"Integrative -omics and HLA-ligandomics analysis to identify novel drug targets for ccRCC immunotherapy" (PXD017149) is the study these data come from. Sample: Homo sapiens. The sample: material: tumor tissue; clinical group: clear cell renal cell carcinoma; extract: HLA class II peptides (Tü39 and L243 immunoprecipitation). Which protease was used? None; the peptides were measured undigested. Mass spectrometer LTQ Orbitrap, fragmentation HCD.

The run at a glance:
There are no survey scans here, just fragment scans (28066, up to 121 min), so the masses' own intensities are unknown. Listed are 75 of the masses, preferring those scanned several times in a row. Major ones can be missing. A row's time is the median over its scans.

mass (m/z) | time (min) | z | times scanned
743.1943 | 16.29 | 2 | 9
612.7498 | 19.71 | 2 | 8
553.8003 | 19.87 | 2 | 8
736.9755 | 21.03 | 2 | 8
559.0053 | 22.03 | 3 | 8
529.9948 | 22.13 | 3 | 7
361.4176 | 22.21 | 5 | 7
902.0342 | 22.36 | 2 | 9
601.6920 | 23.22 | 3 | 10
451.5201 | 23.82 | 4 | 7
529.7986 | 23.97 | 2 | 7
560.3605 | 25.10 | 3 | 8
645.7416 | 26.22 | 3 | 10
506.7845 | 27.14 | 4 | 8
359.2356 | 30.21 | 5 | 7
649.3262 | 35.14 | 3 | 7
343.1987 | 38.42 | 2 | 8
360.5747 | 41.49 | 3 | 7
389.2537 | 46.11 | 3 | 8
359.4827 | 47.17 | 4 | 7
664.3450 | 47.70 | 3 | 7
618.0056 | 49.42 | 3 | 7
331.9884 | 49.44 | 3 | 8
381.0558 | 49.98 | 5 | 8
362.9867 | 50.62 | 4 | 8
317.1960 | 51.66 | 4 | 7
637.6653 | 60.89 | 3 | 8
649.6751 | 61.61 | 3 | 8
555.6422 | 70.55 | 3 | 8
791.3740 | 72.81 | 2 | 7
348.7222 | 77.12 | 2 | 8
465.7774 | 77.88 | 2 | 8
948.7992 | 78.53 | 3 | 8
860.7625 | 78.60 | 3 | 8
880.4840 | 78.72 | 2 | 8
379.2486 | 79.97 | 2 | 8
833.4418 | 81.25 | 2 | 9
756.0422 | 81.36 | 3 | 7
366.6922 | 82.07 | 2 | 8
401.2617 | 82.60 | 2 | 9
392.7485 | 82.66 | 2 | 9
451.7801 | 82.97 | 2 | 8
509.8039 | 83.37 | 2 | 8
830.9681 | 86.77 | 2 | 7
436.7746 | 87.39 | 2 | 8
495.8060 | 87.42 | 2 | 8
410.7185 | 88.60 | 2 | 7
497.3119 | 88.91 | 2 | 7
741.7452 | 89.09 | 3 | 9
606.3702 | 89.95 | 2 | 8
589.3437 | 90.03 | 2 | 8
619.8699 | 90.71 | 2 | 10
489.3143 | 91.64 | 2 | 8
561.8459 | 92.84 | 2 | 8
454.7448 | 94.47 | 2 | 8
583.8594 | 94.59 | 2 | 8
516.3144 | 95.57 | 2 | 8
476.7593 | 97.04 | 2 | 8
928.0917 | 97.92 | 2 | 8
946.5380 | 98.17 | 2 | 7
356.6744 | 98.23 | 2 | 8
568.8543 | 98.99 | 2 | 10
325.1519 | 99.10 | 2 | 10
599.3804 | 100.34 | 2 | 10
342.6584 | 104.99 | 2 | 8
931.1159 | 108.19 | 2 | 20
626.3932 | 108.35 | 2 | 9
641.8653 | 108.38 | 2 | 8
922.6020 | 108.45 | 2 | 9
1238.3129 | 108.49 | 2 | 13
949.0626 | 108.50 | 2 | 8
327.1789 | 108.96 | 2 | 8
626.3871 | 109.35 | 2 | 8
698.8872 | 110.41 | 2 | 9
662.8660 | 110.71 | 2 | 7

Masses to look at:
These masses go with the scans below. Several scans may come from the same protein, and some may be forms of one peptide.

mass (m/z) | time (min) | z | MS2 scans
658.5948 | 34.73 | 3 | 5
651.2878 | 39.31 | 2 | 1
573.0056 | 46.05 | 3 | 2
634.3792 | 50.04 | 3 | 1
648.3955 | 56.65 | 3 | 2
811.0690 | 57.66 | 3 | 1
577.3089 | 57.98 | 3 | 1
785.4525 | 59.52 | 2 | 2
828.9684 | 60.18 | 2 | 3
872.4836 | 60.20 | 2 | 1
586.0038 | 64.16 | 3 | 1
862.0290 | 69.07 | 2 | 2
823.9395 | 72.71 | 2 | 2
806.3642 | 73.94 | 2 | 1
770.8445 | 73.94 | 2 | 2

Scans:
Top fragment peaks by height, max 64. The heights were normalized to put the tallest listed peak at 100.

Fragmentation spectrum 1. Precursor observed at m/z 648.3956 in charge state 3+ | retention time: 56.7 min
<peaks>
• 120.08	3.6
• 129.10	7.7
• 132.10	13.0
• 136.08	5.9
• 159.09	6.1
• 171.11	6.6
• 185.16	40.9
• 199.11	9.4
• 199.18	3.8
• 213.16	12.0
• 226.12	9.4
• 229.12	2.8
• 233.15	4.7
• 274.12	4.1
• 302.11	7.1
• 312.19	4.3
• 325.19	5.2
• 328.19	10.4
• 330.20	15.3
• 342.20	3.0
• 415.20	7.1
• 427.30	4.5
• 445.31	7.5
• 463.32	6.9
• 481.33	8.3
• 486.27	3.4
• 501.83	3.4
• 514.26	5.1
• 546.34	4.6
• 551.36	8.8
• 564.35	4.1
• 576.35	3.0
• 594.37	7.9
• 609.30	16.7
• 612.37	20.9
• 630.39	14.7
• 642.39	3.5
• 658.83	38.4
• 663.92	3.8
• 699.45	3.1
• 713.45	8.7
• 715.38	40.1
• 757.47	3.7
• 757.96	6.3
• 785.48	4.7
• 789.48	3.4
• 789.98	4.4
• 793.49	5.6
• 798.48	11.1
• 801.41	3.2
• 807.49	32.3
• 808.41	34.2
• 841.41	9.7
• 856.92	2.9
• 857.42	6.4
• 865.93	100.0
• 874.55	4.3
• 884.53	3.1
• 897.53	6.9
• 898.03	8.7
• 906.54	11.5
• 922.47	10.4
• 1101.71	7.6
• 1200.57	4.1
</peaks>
Fragment assignments:
m/z 807.49: b14 2+
m/z 330.20: y3
m/z 132.10: y1
m/z 906.54: b16 2+
m/z 798.48: b14-H2O 2+
m/z 551.36: b9 2+
m/z 898.03: b16-NH3 2+
m/z 713.45: b12 2+
m/z 1101.71: b9
m/z 897.53: b16-H2O 2+
m/z 136.08: imm. Y
m/z 325.19: internal VPQ
m/z 233.15: y2
m/z 874.55: b7
m/z 312.19: y3-H2O
m/z 663.92: b11 2+
m/z 199.18: a2
m/z 642.39: precursor-H2O 3+
m/z 501.83: b8 2+
Call: LLVRYTKKVPQVSTPTL (near certain)
Source protein: Albumin (ALB, P02768)

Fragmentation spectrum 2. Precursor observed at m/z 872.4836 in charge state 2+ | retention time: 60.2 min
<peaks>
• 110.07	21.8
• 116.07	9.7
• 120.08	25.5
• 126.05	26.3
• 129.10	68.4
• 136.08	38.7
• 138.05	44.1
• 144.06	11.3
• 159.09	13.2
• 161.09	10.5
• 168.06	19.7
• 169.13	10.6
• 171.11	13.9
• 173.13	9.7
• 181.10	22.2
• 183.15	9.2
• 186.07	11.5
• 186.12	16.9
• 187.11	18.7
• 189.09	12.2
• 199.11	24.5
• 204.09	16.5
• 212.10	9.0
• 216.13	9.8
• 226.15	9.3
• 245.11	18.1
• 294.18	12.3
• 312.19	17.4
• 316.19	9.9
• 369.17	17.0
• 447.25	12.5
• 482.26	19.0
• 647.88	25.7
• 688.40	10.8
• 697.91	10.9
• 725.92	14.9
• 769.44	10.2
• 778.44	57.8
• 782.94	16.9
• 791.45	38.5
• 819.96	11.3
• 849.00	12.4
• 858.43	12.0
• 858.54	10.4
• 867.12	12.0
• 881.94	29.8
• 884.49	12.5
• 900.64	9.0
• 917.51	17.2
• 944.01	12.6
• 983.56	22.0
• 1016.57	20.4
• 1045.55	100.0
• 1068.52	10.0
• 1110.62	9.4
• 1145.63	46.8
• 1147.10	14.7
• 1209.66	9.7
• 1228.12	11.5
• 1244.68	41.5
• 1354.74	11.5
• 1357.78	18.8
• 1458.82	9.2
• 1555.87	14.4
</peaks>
Fragment assignments:
m/z 778.44: y15 2+
m/z 1145.63: y11
m/z 1244.68: y12
m/z 791.45: b15 2+
m/z 1016.57: y10
m/z 482.26: b5-H2O
m/z 1357.78: y13
m/z 312.19: internal PTL
m/z 917.51: y9
m/z 369.17: b4-H2O
m/z 782.94: b15-NH3 2+
m/z 1555.87: y15
m/z 447.25: y5
m/z 294.18: internal PTL-H2O
m/z 189.09: b2
m/z 1354.74: b13
m/z 819.96: b16 2+
m/z 161.09: a2
m/z 769.44: y15-H2O 2+
m/z 1458.82: y14
Call: STPTLVEVSRNLGKVGS (near certain)
Source protein: Albumin (ALB, P02768)

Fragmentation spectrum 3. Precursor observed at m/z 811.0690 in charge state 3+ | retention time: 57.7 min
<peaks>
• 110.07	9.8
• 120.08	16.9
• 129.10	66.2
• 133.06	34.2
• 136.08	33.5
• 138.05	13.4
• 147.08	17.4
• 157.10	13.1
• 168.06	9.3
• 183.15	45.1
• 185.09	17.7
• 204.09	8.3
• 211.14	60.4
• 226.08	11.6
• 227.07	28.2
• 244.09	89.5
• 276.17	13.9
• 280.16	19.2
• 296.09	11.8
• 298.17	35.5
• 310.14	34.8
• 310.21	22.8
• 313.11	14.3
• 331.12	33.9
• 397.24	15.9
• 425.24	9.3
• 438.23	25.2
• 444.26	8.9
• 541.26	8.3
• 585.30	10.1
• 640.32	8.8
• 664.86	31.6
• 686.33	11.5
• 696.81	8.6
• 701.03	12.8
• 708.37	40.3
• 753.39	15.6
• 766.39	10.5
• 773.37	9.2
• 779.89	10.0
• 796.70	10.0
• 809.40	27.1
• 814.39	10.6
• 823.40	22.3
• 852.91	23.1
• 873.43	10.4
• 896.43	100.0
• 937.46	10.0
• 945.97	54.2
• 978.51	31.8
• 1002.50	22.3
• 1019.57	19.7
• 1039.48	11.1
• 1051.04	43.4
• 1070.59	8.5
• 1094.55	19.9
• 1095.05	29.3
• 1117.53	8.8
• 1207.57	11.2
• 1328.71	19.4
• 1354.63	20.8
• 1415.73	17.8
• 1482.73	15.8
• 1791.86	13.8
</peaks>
Fragment assignments:
m/z 896.43: y16 2+
m/z 244.09: b2
m/z 211.14: internal PL
m/z 945.97: y17 2+
m/z 183.15: internal PL-CO
m/z 1051.04: y19 2+
m/z 708.37: y12 2+
m/z 298.17: internal SPL
m/z 310.14: y2
m/z 331.12: b3
m/z 136.08: imm. Y
m/z 978.51: y8
m/z 664.86: y11 2+
m/z 1095.05: y20 2+ 13C
m/z 227.07: b2-NH3
m/z 809.40: y14 2+
m/z 438.23: y3
m/z 852.91: y15 2+
m/z 310.21: internal PLV
m/z 1002.50: y18 2+
m/z 1094.55: y20 2+
m/z 1328.71: y11
m/z 280.16: internal SPL-H2O
m/z 1415.73: y12
m/z 185.09: internal SP
m/z 147.08: y1
m/z 120.08: imm. F
m/z 397.24: internal SPLV
m/z 753.39: y6
m/z 313.11: b3-H2O
m/z 276.17: internal FK
m/z 1791.86: y16
m/z 157.10: internal SP-CO
m/z 701.03: y19 3+
m/z 226.08: b2-H2O
m/z 814.39: b8
m/z 585.30: y4
m/z 937.46: y17-NH3 2+
m/z 444.26: internal PAFK
m/z 640.32: b6
m/z 541.26: b5
Call: DQSPLVSSSDSPPRPQPAFKYQ (near certain)
Source protein: Reticulon-4 (RTN4, Q9NQC3)

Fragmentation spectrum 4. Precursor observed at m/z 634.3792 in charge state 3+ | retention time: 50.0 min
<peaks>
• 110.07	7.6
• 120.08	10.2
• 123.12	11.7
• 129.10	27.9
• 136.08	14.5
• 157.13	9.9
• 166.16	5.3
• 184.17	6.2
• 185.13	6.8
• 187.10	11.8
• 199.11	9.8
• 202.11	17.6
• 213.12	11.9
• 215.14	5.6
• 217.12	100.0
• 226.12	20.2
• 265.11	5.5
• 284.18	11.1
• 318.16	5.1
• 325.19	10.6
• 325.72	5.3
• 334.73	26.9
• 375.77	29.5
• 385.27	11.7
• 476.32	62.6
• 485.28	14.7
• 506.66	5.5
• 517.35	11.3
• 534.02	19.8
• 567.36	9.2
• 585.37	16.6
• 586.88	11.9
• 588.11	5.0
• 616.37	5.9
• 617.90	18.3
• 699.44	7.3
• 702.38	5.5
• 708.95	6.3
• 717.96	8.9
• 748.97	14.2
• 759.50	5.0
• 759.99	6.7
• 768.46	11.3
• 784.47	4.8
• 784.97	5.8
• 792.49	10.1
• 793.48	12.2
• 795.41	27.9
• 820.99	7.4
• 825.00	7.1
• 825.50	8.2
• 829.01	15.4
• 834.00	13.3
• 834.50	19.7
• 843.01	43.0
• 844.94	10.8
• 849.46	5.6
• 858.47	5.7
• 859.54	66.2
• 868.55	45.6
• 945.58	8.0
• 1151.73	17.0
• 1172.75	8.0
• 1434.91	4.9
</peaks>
Fragment assignments:
m/z 217.12: y2
m/z 843.01: b15 2+
m/z 834.50: b15-H2O 2+ 13C
m/z 136.08: imm. Y
m/z 748.97: b13 2+
m/z 834.00: b15-H2O 2+
m/z 586.88: b10 2+
m/z 325.19: internal VPQ
m/z 792.49: b14 2+
m/z 157.13: a2
m/z 199.11: y2-H2O
m/z 945.58: b8
m/z 1172.75: b10
m/z 699.44: b12 2+
m/z 185.13: b2
m/z 318.16: y3
Call: ALLVRYTKKVPQVSTPT (very likely)
Source protein: Albumin (ALB, P02768)

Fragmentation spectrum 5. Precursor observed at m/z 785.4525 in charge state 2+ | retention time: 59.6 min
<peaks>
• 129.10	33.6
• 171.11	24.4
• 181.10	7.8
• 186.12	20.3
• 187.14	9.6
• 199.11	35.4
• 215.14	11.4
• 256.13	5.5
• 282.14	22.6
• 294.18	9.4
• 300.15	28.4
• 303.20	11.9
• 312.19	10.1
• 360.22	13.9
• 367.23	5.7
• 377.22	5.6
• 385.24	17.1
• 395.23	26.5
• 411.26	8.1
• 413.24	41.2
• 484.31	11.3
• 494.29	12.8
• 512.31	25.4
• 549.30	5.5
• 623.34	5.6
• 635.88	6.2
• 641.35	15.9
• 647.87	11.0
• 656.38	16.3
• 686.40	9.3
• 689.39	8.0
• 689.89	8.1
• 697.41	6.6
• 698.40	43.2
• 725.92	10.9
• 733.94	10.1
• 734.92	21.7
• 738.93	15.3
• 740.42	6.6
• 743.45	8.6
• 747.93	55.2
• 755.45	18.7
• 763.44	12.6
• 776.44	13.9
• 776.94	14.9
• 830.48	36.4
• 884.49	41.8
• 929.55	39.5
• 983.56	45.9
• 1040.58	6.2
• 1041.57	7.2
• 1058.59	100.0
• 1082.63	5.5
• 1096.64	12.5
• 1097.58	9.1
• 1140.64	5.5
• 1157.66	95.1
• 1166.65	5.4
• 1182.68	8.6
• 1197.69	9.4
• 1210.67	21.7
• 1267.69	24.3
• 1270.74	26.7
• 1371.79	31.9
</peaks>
Fragment assignments:
m/z 1058.59: y10
m/z 1157.66: y11
m/z 747.93: b14 2+
m/z 698.40: b13 2+
m/z 413.24: b4
m/z 929.55: y9
m/z 830.48: y8
m/z 199.11: b2
m/z 1371.79: y13
m/z 300.15: b3
m/z 1270.74: y12
m/z 395.23: b4-H2O
m/z 512.31: b5
m/z 171.11: a2
m/z 1267.69: b12
m/z 282.14: b3-H2O
m/z 734.92: y14 2+
m/z 1210.67: b11
m/z 186.12: internal GK
m/z 385.24: a4
m/z 641.35: b6
m/z 738.93: b14-H2O 2+
m/z 776.94: precursor-H2O 2+ 13C
m/z 776.44: precursor-H2O 2+
m/z 360.22: y4
m/z 494.29: b5-H2O
m/z 303.20: y3
m/z 215.14: internal TL
m/z 484.31: a5
m/z 725.92: y14-H2O 2+
m/z 312.19: internal PTL
m/z 187.14: internal TL-CO
m/z 294.18: internal PTL-H2O
m/z 686.40: y13 2+
m/z 1097.58: b10
m/z 1182.68: a11
m/z 743.45: y7
m/z 689.89: b13-NH3 2+
m/z 411.26: internal PTLV
m/z 689.39: b13-H2O 2+
m/z 181.10: b2-H2O
m/z 1041.57: y10-NH3
m/z 740.42: b7
m/z 635.88: y12 2+
m/z 1040.58: y10-H2O
m/z 623.34: b6-H2O
m/z 549.30: b10 2+
m/z 1140.64: y11-NH3
Call: TPTLVEVSRNLGKVG (near certain)
Source protein: Albumin (ALB, P02768)

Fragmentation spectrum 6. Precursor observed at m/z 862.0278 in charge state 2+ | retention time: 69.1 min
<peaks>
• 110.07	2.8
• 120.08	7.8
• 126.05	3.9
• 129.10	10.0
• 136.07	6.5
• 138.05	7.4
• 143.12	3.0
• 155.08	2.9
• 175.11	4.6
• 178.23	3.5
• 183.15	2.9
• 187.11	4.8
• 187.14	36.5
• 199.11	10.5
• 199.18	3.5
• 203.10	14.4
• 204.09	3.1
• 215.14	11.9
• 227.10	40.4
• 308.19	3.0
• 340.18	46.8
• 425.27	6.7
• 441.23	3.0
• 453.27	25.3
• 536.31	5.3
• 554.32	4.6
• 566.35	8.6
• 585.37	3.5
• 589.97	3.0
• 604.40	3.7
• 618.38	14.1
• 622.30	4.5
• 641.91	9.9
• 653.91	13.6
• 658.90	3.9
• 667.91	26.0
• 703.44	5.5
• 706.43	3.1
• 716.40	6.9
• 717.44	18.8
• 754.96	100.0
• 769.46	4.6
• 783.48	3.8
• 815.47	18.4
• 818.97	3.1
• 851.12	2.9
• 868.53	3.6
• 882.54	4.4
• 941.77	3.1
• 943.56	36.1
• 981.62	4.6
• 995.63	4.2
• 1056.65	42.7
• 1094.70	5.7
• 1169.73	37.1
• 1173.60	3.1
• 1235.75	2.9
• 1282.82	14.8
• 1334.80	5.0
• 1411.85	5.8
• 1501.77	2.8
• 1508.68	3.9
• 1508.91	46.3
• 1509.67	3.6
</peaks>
Fragment assignments:
m/z 754.96: y14 2+
m/z 340.18: internal IPE
m/z 1508.91: y14
m/z 1056.65: y10
m/z 227.10: internal PE
m/z 1169.73: y11
m/z 187.14: a2
m/z 943.56: y9
m/z 453.27: internal IPEI
m/z 815.47: y8
m/z 1282.82: y12
m/z 215.14: b2
m/z 199.11: internal PE-CO
m/z 641.91: y12 2+
m/z 566.35: internal PEIII
m/z 716.40: y7
m/z 1411.85: y13
m/z 536.31: b5-H2O
m/z 175.11: y2
m/z 554.32: b5
m/z 585.37: y11 2+
m/z 706.43: y13 2+
m/z 441.23: b4
Call: TIPEIIIKVRGTQVVG (near certain)
Source protein: Coagulation factor XIII A chain (F13A1, P00488)

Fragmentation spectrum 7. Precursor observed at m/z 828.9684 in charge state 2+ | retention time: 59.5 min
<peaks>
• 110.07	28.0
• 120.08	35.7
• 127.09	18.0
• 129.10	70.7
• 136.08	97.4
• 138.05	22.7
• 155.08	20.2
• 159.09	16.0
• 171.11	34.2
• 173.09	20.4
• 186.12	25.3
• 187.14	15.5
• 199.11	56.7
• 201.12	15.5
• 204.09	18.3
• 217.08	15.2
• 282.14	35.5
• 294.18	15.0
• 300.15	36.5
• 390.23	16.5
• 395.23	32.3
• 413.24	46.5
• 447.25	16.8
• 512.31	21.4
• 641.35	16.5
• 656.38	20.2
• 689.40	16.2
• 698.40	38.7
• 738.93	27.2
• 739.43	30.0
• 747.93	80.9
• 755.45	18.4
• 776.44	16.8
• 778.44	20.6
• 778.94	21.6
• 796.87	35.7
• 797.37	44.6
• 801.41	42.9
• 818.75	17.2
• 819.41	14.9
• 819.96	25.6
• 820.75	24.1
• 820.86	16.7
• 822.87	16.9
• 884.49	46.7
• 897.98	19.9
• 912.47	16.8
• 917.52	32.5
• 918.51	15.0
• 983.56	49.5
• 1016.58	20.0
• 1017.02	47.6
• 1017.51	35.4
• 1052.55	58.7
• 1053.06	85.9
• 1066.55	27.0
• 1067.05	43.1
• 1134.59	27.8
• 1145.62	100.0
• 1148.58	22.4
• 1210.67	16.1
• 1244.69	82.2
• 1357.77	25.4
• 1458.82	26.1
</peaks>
Relative to scan 2, this peptide measures about 87.03 Da lighter. Shared peaks include scan 2's y5, y9, y10, y11, y12, y13, y14 and y15 2+. Shifted by that mass, divided by the ion's charge: scan 2's b15 2+ to 747.93 (b14 2+ here), b16 2+ to 776.44 (b15 2+ here).
Fragment assignments:
m/z 1145.62: y11
m/z 1244.69: y12
m/z 747.93: b14 2+
m/z 199.11: b2
m/z 983.56: b9
m/z 413.24: b4
m/z 698.40: b13 2+
m/z 300.15: b3
m/z 282.14: b3-H2O
m/z 171.11: a2
m/z 917.52: y9
m/z 395.23: b4-H2O
m/z 739.43: b14-H2O 2+ 13C
m/z 738.93: b14-H2O 2+
m/z 1458.82: y14
m/z 819.96: precursor-H2O 2+
m/z 1357.77: y13
m/z 186.12: internal GK
m/z 778.94: y15 2+ 13C
m/z 512.31: b5
m/z 778.44: y15 2+
m/z 1016.58: y10
m/z 447.25: y5
m/z 776.44: b15 2+
m/z 390.23: y4
m/z 641.35: b6
m/z 689.40: b13-H2O 2+
m/z 1210.67: b11
Call: TPTLVEVSRNLGKVGS (near certain)
Source protein: Albumin (ALB, P02768)

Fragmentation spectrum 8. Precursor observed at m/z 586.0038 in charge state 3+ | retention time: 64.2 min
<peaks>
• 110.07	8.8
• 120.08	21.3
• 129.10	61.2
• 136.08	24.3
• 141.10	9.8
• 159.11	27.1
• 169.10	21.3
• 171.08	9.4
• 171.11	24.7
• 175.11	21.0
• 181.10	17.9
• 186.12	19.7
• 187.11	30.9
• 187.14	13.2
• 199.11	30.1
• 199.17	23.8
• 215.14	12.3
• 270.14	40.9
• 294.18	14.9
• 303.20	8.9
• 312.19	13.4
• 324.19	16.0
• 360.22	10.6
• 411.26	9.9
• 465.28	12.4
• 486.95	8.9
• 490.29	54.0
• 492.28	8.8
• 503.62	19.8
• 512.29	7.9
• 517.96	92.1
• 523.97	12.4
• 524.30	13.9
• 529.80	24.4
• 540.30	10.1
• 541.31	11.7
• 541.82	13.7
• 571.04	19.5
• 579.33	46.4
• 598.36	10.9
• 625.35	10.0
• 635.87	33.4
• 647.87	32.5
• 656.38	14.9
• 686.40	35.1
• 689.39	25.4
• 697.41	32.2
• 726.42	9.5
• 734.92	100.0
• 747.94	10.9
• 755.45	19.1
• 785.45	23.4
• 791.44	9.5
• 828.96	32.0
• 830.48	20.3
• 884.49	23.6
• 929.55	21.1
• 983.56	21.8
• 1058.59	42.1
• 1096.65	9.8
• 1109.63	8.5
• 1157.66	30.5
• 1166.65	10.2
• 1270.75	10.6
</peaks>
Compared with scan 5, this peptide measures about 186.10 Da heavier. Recurring here: that scan's y8, y9, y10, y11, y12, y12 2+, y13 2+ and y14 2+. Shifted by that mass, divided by the ion's charge: scan 5's b13 2+ to 791.44 (b15 2+ here).
Fragment assignments:
m/z 734.92: y14 2+
m/z 490.29: y14 3+
m/z 579.33: y11 2+
m/z 1058.59: y10
m/z 270.14: b3-H2O
m/z 686.40: y13 2+
m/z 635.87: y12 2+
m/z 828.96: y16 2+
m/z 187.11: b2
m/z 1157.66: y11
m/z 199.11: internal TP
m/z 159.11: a2
m/z 171.11: internal LG
m/z 529.80: y10 2+
m/z 785.45: y15 2+
m/z 169.10: b2-H2O
m/z 929.55: y9
m/z 175.11: y2
m/z 830.48: y8
m/z 186.12: internal GK
m/z 181.10: internal TP-H2O
m/z 294.18: y6 2+
m/z 524.30: y15 3+ 13C
m/z 312.19: internal PTL
m/z 187.14: internal TL-CO
m/z 523.97: y15 3+
m/z 465.28: y9 2+
m/z 215.14: internal TL
m/z 1270.75: y12
m/z 360.22: y4
m/z 540.30: internal PTLVE
m/z 411.26: internal PTLV
m/z 791.44: b15 2+
m/z 726.42: y7-NH3
m/z 303.20: y3
Call: VSTPTLVEVSRNLGKVG (near certain)
Source protein: Albumin (ALB, P02768)

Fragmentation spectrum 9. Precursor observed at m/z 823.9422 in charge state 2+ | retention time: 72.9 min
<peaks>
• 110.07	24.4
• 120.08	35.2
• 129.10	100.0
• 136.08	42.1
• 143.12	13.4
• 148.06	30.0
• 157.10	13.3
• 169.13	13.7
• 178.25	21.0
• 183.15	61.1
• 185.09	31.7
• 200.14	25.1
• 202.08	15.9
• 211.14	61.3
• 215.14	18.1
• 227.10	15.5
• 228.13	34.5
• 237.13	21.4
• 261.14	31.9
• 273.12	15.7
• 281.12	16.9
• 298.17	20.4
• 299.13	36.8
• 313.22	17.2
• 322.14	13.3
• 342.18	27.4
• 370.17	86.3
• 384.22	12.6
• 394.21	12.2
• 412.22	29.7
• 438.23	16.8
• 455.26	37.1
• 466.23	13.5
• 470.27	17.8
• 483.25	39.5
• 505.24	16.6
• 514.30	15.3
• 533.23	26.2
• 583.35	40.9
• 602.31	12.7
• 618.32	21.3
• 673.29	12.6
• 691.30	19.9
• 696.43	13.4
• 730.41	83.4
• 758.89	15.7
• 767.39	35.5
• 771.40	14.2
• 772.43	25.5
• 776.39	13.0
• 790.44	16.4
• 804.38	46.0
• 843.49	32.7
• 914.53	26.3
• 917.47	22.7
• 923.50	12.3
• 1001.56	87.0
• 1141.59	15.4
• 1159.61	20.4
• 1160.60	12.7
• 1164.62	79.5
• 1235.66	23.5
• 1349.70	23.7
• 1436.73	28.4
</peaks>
Fragment assignments:
m/z 1001.56: y10
m/z 370.17: internal PSNA
m/z 730.41: y7
m/z 1164.62: y11
m/z 211.14: b2
m/z 183.15: a2
m/z 804.38: b8
m/z 136.08: imm. Y
m/z 483.25: b5
m/z 455.26: a5
m/z 299.13: internal PSN
m/z 767.39: y15 2+
m/z 228.13: internal NL
m/z 843.49: y8
m/z 261.14: y2
m/z 185.09: internal PS
m/z 148.06: y1
m/z 412.22: b4
m/z 1436.73: y14
m/z 342.18: internal NLGG
m/z 914.53: y9
m/z 533.23: internal PSNAY
m/z 200.14: internal NL-CO
m/z 1349.70: y13
m/z 1235.66: y12
m/z 917.47: b9
m/z 298.17: b3
m/z 1159.61: b11
m/z 313.22: internal AIK
m/z 281.12: internal PSN-H2O
m/z 202.08: internal SN
m/z 758.89: y15-NH3 2+
m/z 273.12: internal SNA
m/z 1141.59: b11-H2O
m/z 466.23: b5-NH3
m/z 322.14: internal AYS
m/z 157.10: internal PS-CO
m/z 776.39: a8
m/z 602.31: y6
m/z 384.22: a4
m/z 394.21: b4-H2O
Call: LPSNAYSAIKNLGGLE (near certain)
Source protein: Cathepsin F (CTSF, Q9UBX1)

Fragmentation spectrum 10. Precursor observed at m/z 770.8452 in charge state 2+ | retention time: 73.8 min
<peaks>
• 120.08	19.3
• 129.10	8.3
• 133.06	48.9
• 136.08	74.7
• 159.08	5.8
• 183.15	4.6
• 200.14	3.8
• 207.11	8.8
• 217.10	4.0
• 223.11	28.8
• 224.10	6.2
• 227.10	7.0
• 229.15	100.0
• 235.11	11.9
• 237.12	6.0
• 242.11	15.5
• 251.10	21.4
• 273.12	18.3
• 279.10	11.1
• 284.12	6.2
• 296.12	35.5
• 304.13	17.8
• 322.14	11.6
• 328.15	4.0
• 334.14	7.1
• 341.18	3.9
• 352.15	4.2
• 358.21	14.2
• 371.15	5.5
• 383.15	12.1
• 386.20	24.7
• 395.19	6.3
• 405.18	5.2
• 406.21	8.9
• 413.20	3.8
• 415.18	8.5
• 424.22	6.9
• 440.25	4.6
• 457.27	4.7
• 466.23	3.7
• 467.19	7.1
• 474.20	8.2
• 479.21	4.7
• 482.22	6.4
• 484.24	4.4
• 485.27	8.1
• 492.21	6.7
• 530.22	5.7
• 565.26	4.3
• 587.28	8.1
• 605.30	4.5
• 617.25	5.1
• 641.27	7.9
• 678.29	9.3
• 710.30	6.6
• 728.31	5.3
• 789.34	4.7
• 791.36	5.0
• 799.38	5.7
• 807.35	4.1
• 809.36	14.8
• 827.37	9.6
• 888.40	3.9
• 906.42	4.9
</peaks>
Fragment assignments:
m/z 136.08: imm. Y
m/z 133.06: y1
m/z 296.12: y2
m/z 120.08: imm. F
m/z 304.13: internal SFS-H2O
m/z 242.11: b3-H2O
m/z 383.15: y3
m/z 322.14: internal SFS
m/z 279.10: y2-NH3
m/z 334.14: internal STY-H2O
m/z 492.21: b5-H2O
m/z 159.08: b2
m/z 530.22: y4
m/z 405.18: b4-H2O
m/z 617.25: y5
m/z 906.42: b9-H2O
m/z 479.21: internal YSID
m/z 352.15: internal STY
m/z 807.35: b8-H2O
Call: ASTYSIDSVSFSYN (very likely)
Source protein: Lysosome-associated membrane glycoprotein 2 (LAMP2, P13473)

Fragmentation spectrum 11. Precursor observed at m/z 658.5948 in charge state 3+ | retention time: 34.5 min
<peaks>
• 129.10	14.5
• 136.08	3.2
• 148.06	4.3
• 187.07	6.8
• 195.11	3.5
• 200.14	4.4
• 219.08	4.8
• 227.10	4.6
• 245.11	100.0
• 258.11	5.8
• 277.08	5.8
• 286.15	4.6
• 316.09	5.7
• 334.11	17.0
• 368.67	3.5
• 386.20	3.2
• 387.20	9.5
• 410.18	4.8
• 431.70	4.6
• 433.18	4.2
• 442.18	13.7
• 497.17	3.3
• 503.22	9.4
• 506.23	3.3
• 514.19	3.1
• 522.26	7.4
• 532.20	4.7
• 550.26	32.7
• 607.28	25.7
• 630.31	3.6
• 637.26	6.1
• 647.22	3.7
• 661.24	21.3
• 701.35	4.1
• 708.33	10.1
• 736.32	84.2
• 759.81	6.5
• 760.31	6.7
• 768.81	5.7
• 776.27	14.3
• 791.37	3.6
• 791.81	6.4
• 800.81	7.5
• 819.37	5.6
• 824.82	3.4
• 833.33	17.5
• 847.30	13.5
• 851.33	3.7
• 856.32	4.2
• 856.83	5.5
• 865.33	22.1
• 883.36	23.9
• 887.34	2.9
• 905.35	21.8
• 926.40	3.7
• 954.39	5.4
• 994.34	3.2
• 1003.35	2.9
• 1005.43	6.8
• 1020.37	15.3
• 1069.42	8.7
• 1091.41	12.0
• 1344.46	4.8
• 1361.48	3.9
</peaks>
Fragment assignments:
m/z 1005.43: y10
m/z 227.10: b2
Call: EPEPEEEEDAAAETAQND (long shot)
Source protein: Histone acetyltransferase KAT6A (KAT6A, Q92794), if the peptide is right

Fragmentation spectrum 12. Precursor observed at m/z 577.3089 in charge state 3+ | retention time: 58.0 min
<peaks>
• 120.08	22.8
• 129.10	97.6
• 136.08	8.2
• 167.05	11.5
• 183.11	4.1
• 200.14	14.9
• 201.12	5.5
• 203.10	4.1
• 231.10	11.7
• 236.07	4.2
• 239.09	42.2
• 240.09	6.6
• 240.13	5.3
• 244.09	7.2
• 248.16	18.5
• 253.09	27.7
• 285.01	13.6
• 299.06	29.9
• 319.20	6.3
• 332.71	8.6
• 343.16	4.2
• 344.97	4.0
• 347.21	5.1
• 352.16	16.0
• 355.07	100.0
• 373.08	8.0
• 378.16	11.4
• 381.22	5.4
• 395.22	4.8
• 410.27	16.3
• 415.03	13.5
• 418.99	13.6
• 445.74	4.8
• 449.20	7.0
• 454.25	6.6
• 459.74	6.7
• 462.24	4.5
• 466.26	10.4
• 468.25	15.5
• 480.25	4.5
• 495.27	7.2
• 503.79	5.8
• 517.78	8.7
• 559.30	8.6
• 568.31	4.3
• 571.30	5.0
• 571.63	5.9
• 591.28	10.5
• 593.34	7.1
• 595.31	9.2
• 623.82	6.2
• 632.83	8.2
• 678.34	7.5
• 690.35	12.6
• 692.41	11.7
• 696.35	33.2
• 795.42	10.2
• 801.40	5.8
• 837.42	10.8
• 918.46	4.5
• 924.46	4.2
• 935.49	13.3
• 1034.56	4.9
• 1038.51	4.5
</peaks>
Fragment assignments:
m/z 696.35: y6
m/z 253.09: b2
m/z 120.08: imm. F
m/z 248.16: y2
m/z 352.16: b3
m/z 468.25: b8 2+
m/z 935.49: b8
m/z 692.41: b6
m/z 378.16: internal TEF
m/z 466.26: y4
m/z 795.42: y7
m/z 595.31: y5
m/z 517.78: b9 2+
m/z 559.30: b10-H2O 2+
m/z 632.83: b11 2+
m/z 678.34: y6-H2O
m/z 593.34: b5
m/z 449.20: internal TEFA
m/z 459.74: b8-NH3 2+
m/z 319.20: y3
m/z 623.82: b11-H2O 2+
m/z 571.63: precursor-NH3 3+
m/z 347.21: internal FAK
m/z 571.30: precursor-H2O 3+
m/z 1034.56: b9
m/z 395.22: b7-NH3 2+
m/z 480.25: b4
m/z 918.46: b8-NH3
m/z 462.24: b4-H2O
m/z 1038.51: y9
m/z 568.31: b10 2+
m/z 924.46: y8
m/z 343.16: internal VNE
Call: DHVKLVNEVTEFAKT (near certain)
Source protein: Albumin (ALB, P02768)

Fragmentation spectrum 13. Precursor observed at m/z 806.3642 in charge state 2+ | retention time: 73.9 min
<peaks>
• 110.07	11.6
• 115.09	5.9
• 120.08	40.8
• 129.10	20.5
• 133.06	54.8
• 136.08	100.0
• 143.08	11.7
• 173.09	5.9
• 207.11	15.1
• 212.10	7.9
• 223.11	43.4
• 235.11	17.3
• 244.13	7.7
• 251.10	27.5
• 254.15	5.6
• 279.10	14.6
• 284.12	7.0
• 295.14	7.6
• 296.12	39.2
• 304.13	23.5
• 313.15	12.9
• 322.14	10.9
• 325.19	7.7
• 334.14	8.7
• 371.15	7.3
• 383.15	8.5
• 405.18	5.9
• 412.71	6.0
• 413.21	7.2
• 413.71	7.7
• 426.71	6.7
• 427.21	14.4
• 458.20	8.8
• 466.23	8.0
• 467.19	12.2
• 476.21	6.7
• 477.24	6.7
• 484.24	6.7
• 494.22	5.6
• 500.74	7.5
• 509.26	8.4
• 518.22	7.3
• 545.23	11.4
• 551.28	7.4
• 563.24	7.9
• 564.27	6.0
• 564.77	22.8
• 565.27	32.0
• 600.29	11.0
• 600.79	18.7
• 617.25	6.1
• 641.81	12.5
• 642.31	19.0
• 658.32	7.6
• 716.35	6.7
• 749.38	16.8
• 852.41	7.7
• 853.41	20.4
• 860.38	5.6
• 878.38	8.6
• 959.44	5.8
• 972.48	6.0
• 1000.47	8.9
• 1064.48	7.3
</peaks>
Compared with scan 10, this peptide measures about 71.04 Da heavier. Shared peaks include scan 10's y1, y2, y3 and y5.
Fragment assignments:
m/z 136.08: imm. Y
m/z 133.06: y1
m/z 120.08: imm. F
m/z 296.12: y2
m/z 304.13: internal SFS-H2O
m/z 279.10: y2-NH3
m/z 313.15: b4-H2O
m/z 143.08: b2
m/z 322.14: internal SFS
m/z 878.38: b9-H2O
m/z 383.15: y3
m/z 466.23: a5
m/z 563.24: b6-H2O
m/z 212.10: b3-H2O
m/z 1064.48: b11-H2O
m/z 476.21: b5-H2O
m/z 617.25: y5
m/z 115.09: a2
m/z 494.22: b5
Call: AASTYSIDSVSFSYN (very likely)
Source protein: Lysosome-associated membrane glycoprotein 2 (LAMP2, P13473)

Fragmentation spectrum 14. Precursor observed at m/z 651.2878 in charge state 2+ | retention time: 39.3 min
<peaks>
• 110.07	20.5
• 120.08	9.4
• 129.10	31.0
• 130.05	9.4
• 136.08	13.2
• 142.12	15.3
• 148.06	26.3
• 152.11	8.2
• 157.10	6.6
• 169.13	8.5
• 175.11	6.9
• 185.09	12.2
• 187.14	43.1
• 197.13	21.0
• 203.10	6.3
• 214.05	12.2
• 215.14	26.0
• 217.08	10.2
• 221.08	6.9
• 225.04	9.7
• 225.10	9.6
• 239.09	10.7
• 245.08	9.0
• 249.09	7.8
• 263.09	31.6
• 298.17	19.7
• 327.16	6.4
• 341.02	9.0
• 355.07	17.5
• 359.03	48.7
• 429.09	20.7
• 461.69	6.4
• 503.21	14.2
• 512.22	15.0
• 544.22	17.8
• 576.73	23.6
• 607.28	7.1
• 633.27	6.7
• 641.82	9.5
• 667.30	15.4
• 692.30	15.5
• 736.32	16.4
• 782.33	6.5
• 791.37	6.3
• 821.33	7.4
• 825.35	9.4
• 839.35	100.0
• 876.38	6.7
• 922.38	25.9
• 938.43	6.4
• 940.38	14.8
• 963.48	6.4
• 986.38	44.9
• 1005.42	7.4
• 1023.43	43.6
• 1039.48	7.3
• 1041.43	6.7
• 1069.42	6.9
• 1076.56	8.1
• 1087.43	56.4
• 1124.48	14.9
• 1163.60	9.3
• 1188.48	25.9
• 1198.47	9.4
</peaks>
Fragment assignments: -
Call: no peptide assigned

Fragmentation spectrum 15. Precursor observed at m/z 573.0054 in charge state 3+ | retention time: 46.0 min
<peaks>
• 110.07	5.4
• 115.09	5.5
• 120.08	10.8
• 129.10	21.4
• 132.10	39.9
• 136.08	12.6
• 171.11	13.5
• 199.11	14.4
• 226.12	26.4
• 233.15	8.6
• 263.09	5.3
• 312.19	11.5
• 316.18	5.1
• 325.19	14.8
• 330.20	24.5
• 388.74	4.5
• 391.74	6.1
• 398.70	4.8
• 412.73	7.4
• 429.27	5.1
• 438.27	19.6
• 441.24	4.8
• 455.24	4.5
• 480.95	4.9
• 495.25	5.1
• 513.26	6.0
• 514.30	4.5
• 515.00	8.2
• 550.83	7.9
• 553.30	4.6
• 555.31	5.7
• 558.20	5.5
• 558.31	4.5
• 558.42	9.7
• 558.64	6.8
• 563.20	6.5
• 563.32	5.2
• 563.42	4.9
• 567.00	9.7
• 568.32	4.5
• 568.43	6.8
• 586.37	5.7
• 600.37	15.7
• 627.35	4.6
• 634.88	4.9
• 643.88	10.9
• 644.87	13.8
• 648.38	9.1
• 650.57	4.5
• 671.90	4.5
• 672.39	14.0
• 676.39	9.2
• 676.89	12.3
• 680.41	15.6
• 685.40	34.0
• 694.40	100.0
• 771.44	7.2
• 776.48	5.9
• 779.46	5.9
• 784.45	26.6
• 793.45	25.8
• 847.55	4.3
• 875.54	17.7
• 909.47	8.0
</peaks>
Compared with scan 1, the neutral mass is about 226.17 Da lighter. The peaks in common include scan 1's y1, y2 and y3. Shifted by that mass, divided by the ion's charge: that scan's b7 to 648.38 (b5 here), b8 2+ to 388.74 (b6 2+ here), b9 to 875.54 (b7 here), b9 2+ to 438.27 (b7 2+ here), b11 2+ to 550.83 (b9 2+ here).
Fragment assignments:
m/z 694.40: b12 2+
m/z 132.10: y1
m/z 685.40: b12-H2O 2+
m/z 784.45: b14-H2O 2+
m/z 226.12: internal PQ
m/z 793.45: b14 2+
m/z 330.20: y3
m/z 438.27: b7 2+
m/z 875.54: b7
m/z 600.37: b10 2+
m/z 325.19: internal VPQ
m/z 199.11: internal TP
m/z 171.11: internal TP-CO
m/z 136.08: imm. Y
m/z 312.19: y3-H2O
m/z 643.88: b11 2+
m/z 120.08: b2-NH3 2+
m/z 567.00: precursor-H2O 3+
m/z 648.38: b5
m/z 233.15: y2
m/z 550.83: b9 2+
m/z 513.26: internal PQVST
m/z 776.48: b6
m/z 429.27: b7-H2O 2+
m/z 634.88: b11-H2O 2+
m/z 388.74: b6 2+
m/z 847.55: a7
Call: VRYTKKVPQVSTPTL (near certain)
Source protein: Albumin (ALB, P02768)

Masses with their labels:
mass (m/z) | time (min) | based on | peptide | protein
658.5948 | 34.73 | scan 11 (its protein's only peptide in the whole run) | EPEPEEEEDAAAETAQND (only a guess) | KAT6A, if the peptide is right (rests on one peptide)
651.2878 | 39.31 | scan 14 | unassigned | -
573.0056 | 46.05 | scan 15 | VRYTKKVPQVSTPTL | ALB
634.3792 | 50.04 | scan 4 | ALLVRYTKKVPQVSTPT | ALB
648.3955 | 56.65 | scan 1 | LLVRYTKKVPQVSTPTL | ALB
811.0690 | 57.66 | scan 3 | DQSPLVSSSDSPPRPQPAFKYQ | RTN4
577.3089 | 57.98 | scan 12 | DHVKLVNEVTEFAKT | ALB
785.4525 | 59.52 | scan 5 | TPTLVEVSRNLGKVG | ALB
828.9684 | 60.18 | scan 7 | TPTLVEVSRNLGKVGS | ALB
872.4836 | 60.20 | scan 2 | STPTLVEVSRNLGKVGS | ALB
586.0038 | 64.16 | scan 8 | VSTPTLVEVSRNLGKVG | ALB
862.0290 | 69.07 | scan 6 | TIPEIIIKVRGTQVVG | F13A1
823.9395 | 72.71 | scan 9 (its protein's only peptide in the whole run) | LPSNAYSAIKNLGGLE | CTSF (rests on one peptide)
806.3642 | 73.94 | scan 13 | AASTYSIDSVSFSYN | LAMP2
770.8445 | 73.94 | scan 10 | ASTYSIDSVSFSYN | LAMP2

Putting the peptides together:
- Scans 1, 2, 4, 5, 7, 8, 12 and 15: 8 peptides of Albumin (ALB, P02768). These scans cover residues 62-76 and 430-459 of its 609 residues.
- Scans 10 and 13: 2 peptides of Lysosome-associated membrane glycoprotein 2 (LAMP2, P13473). These scans cover residues 105-119 of its 410 residues.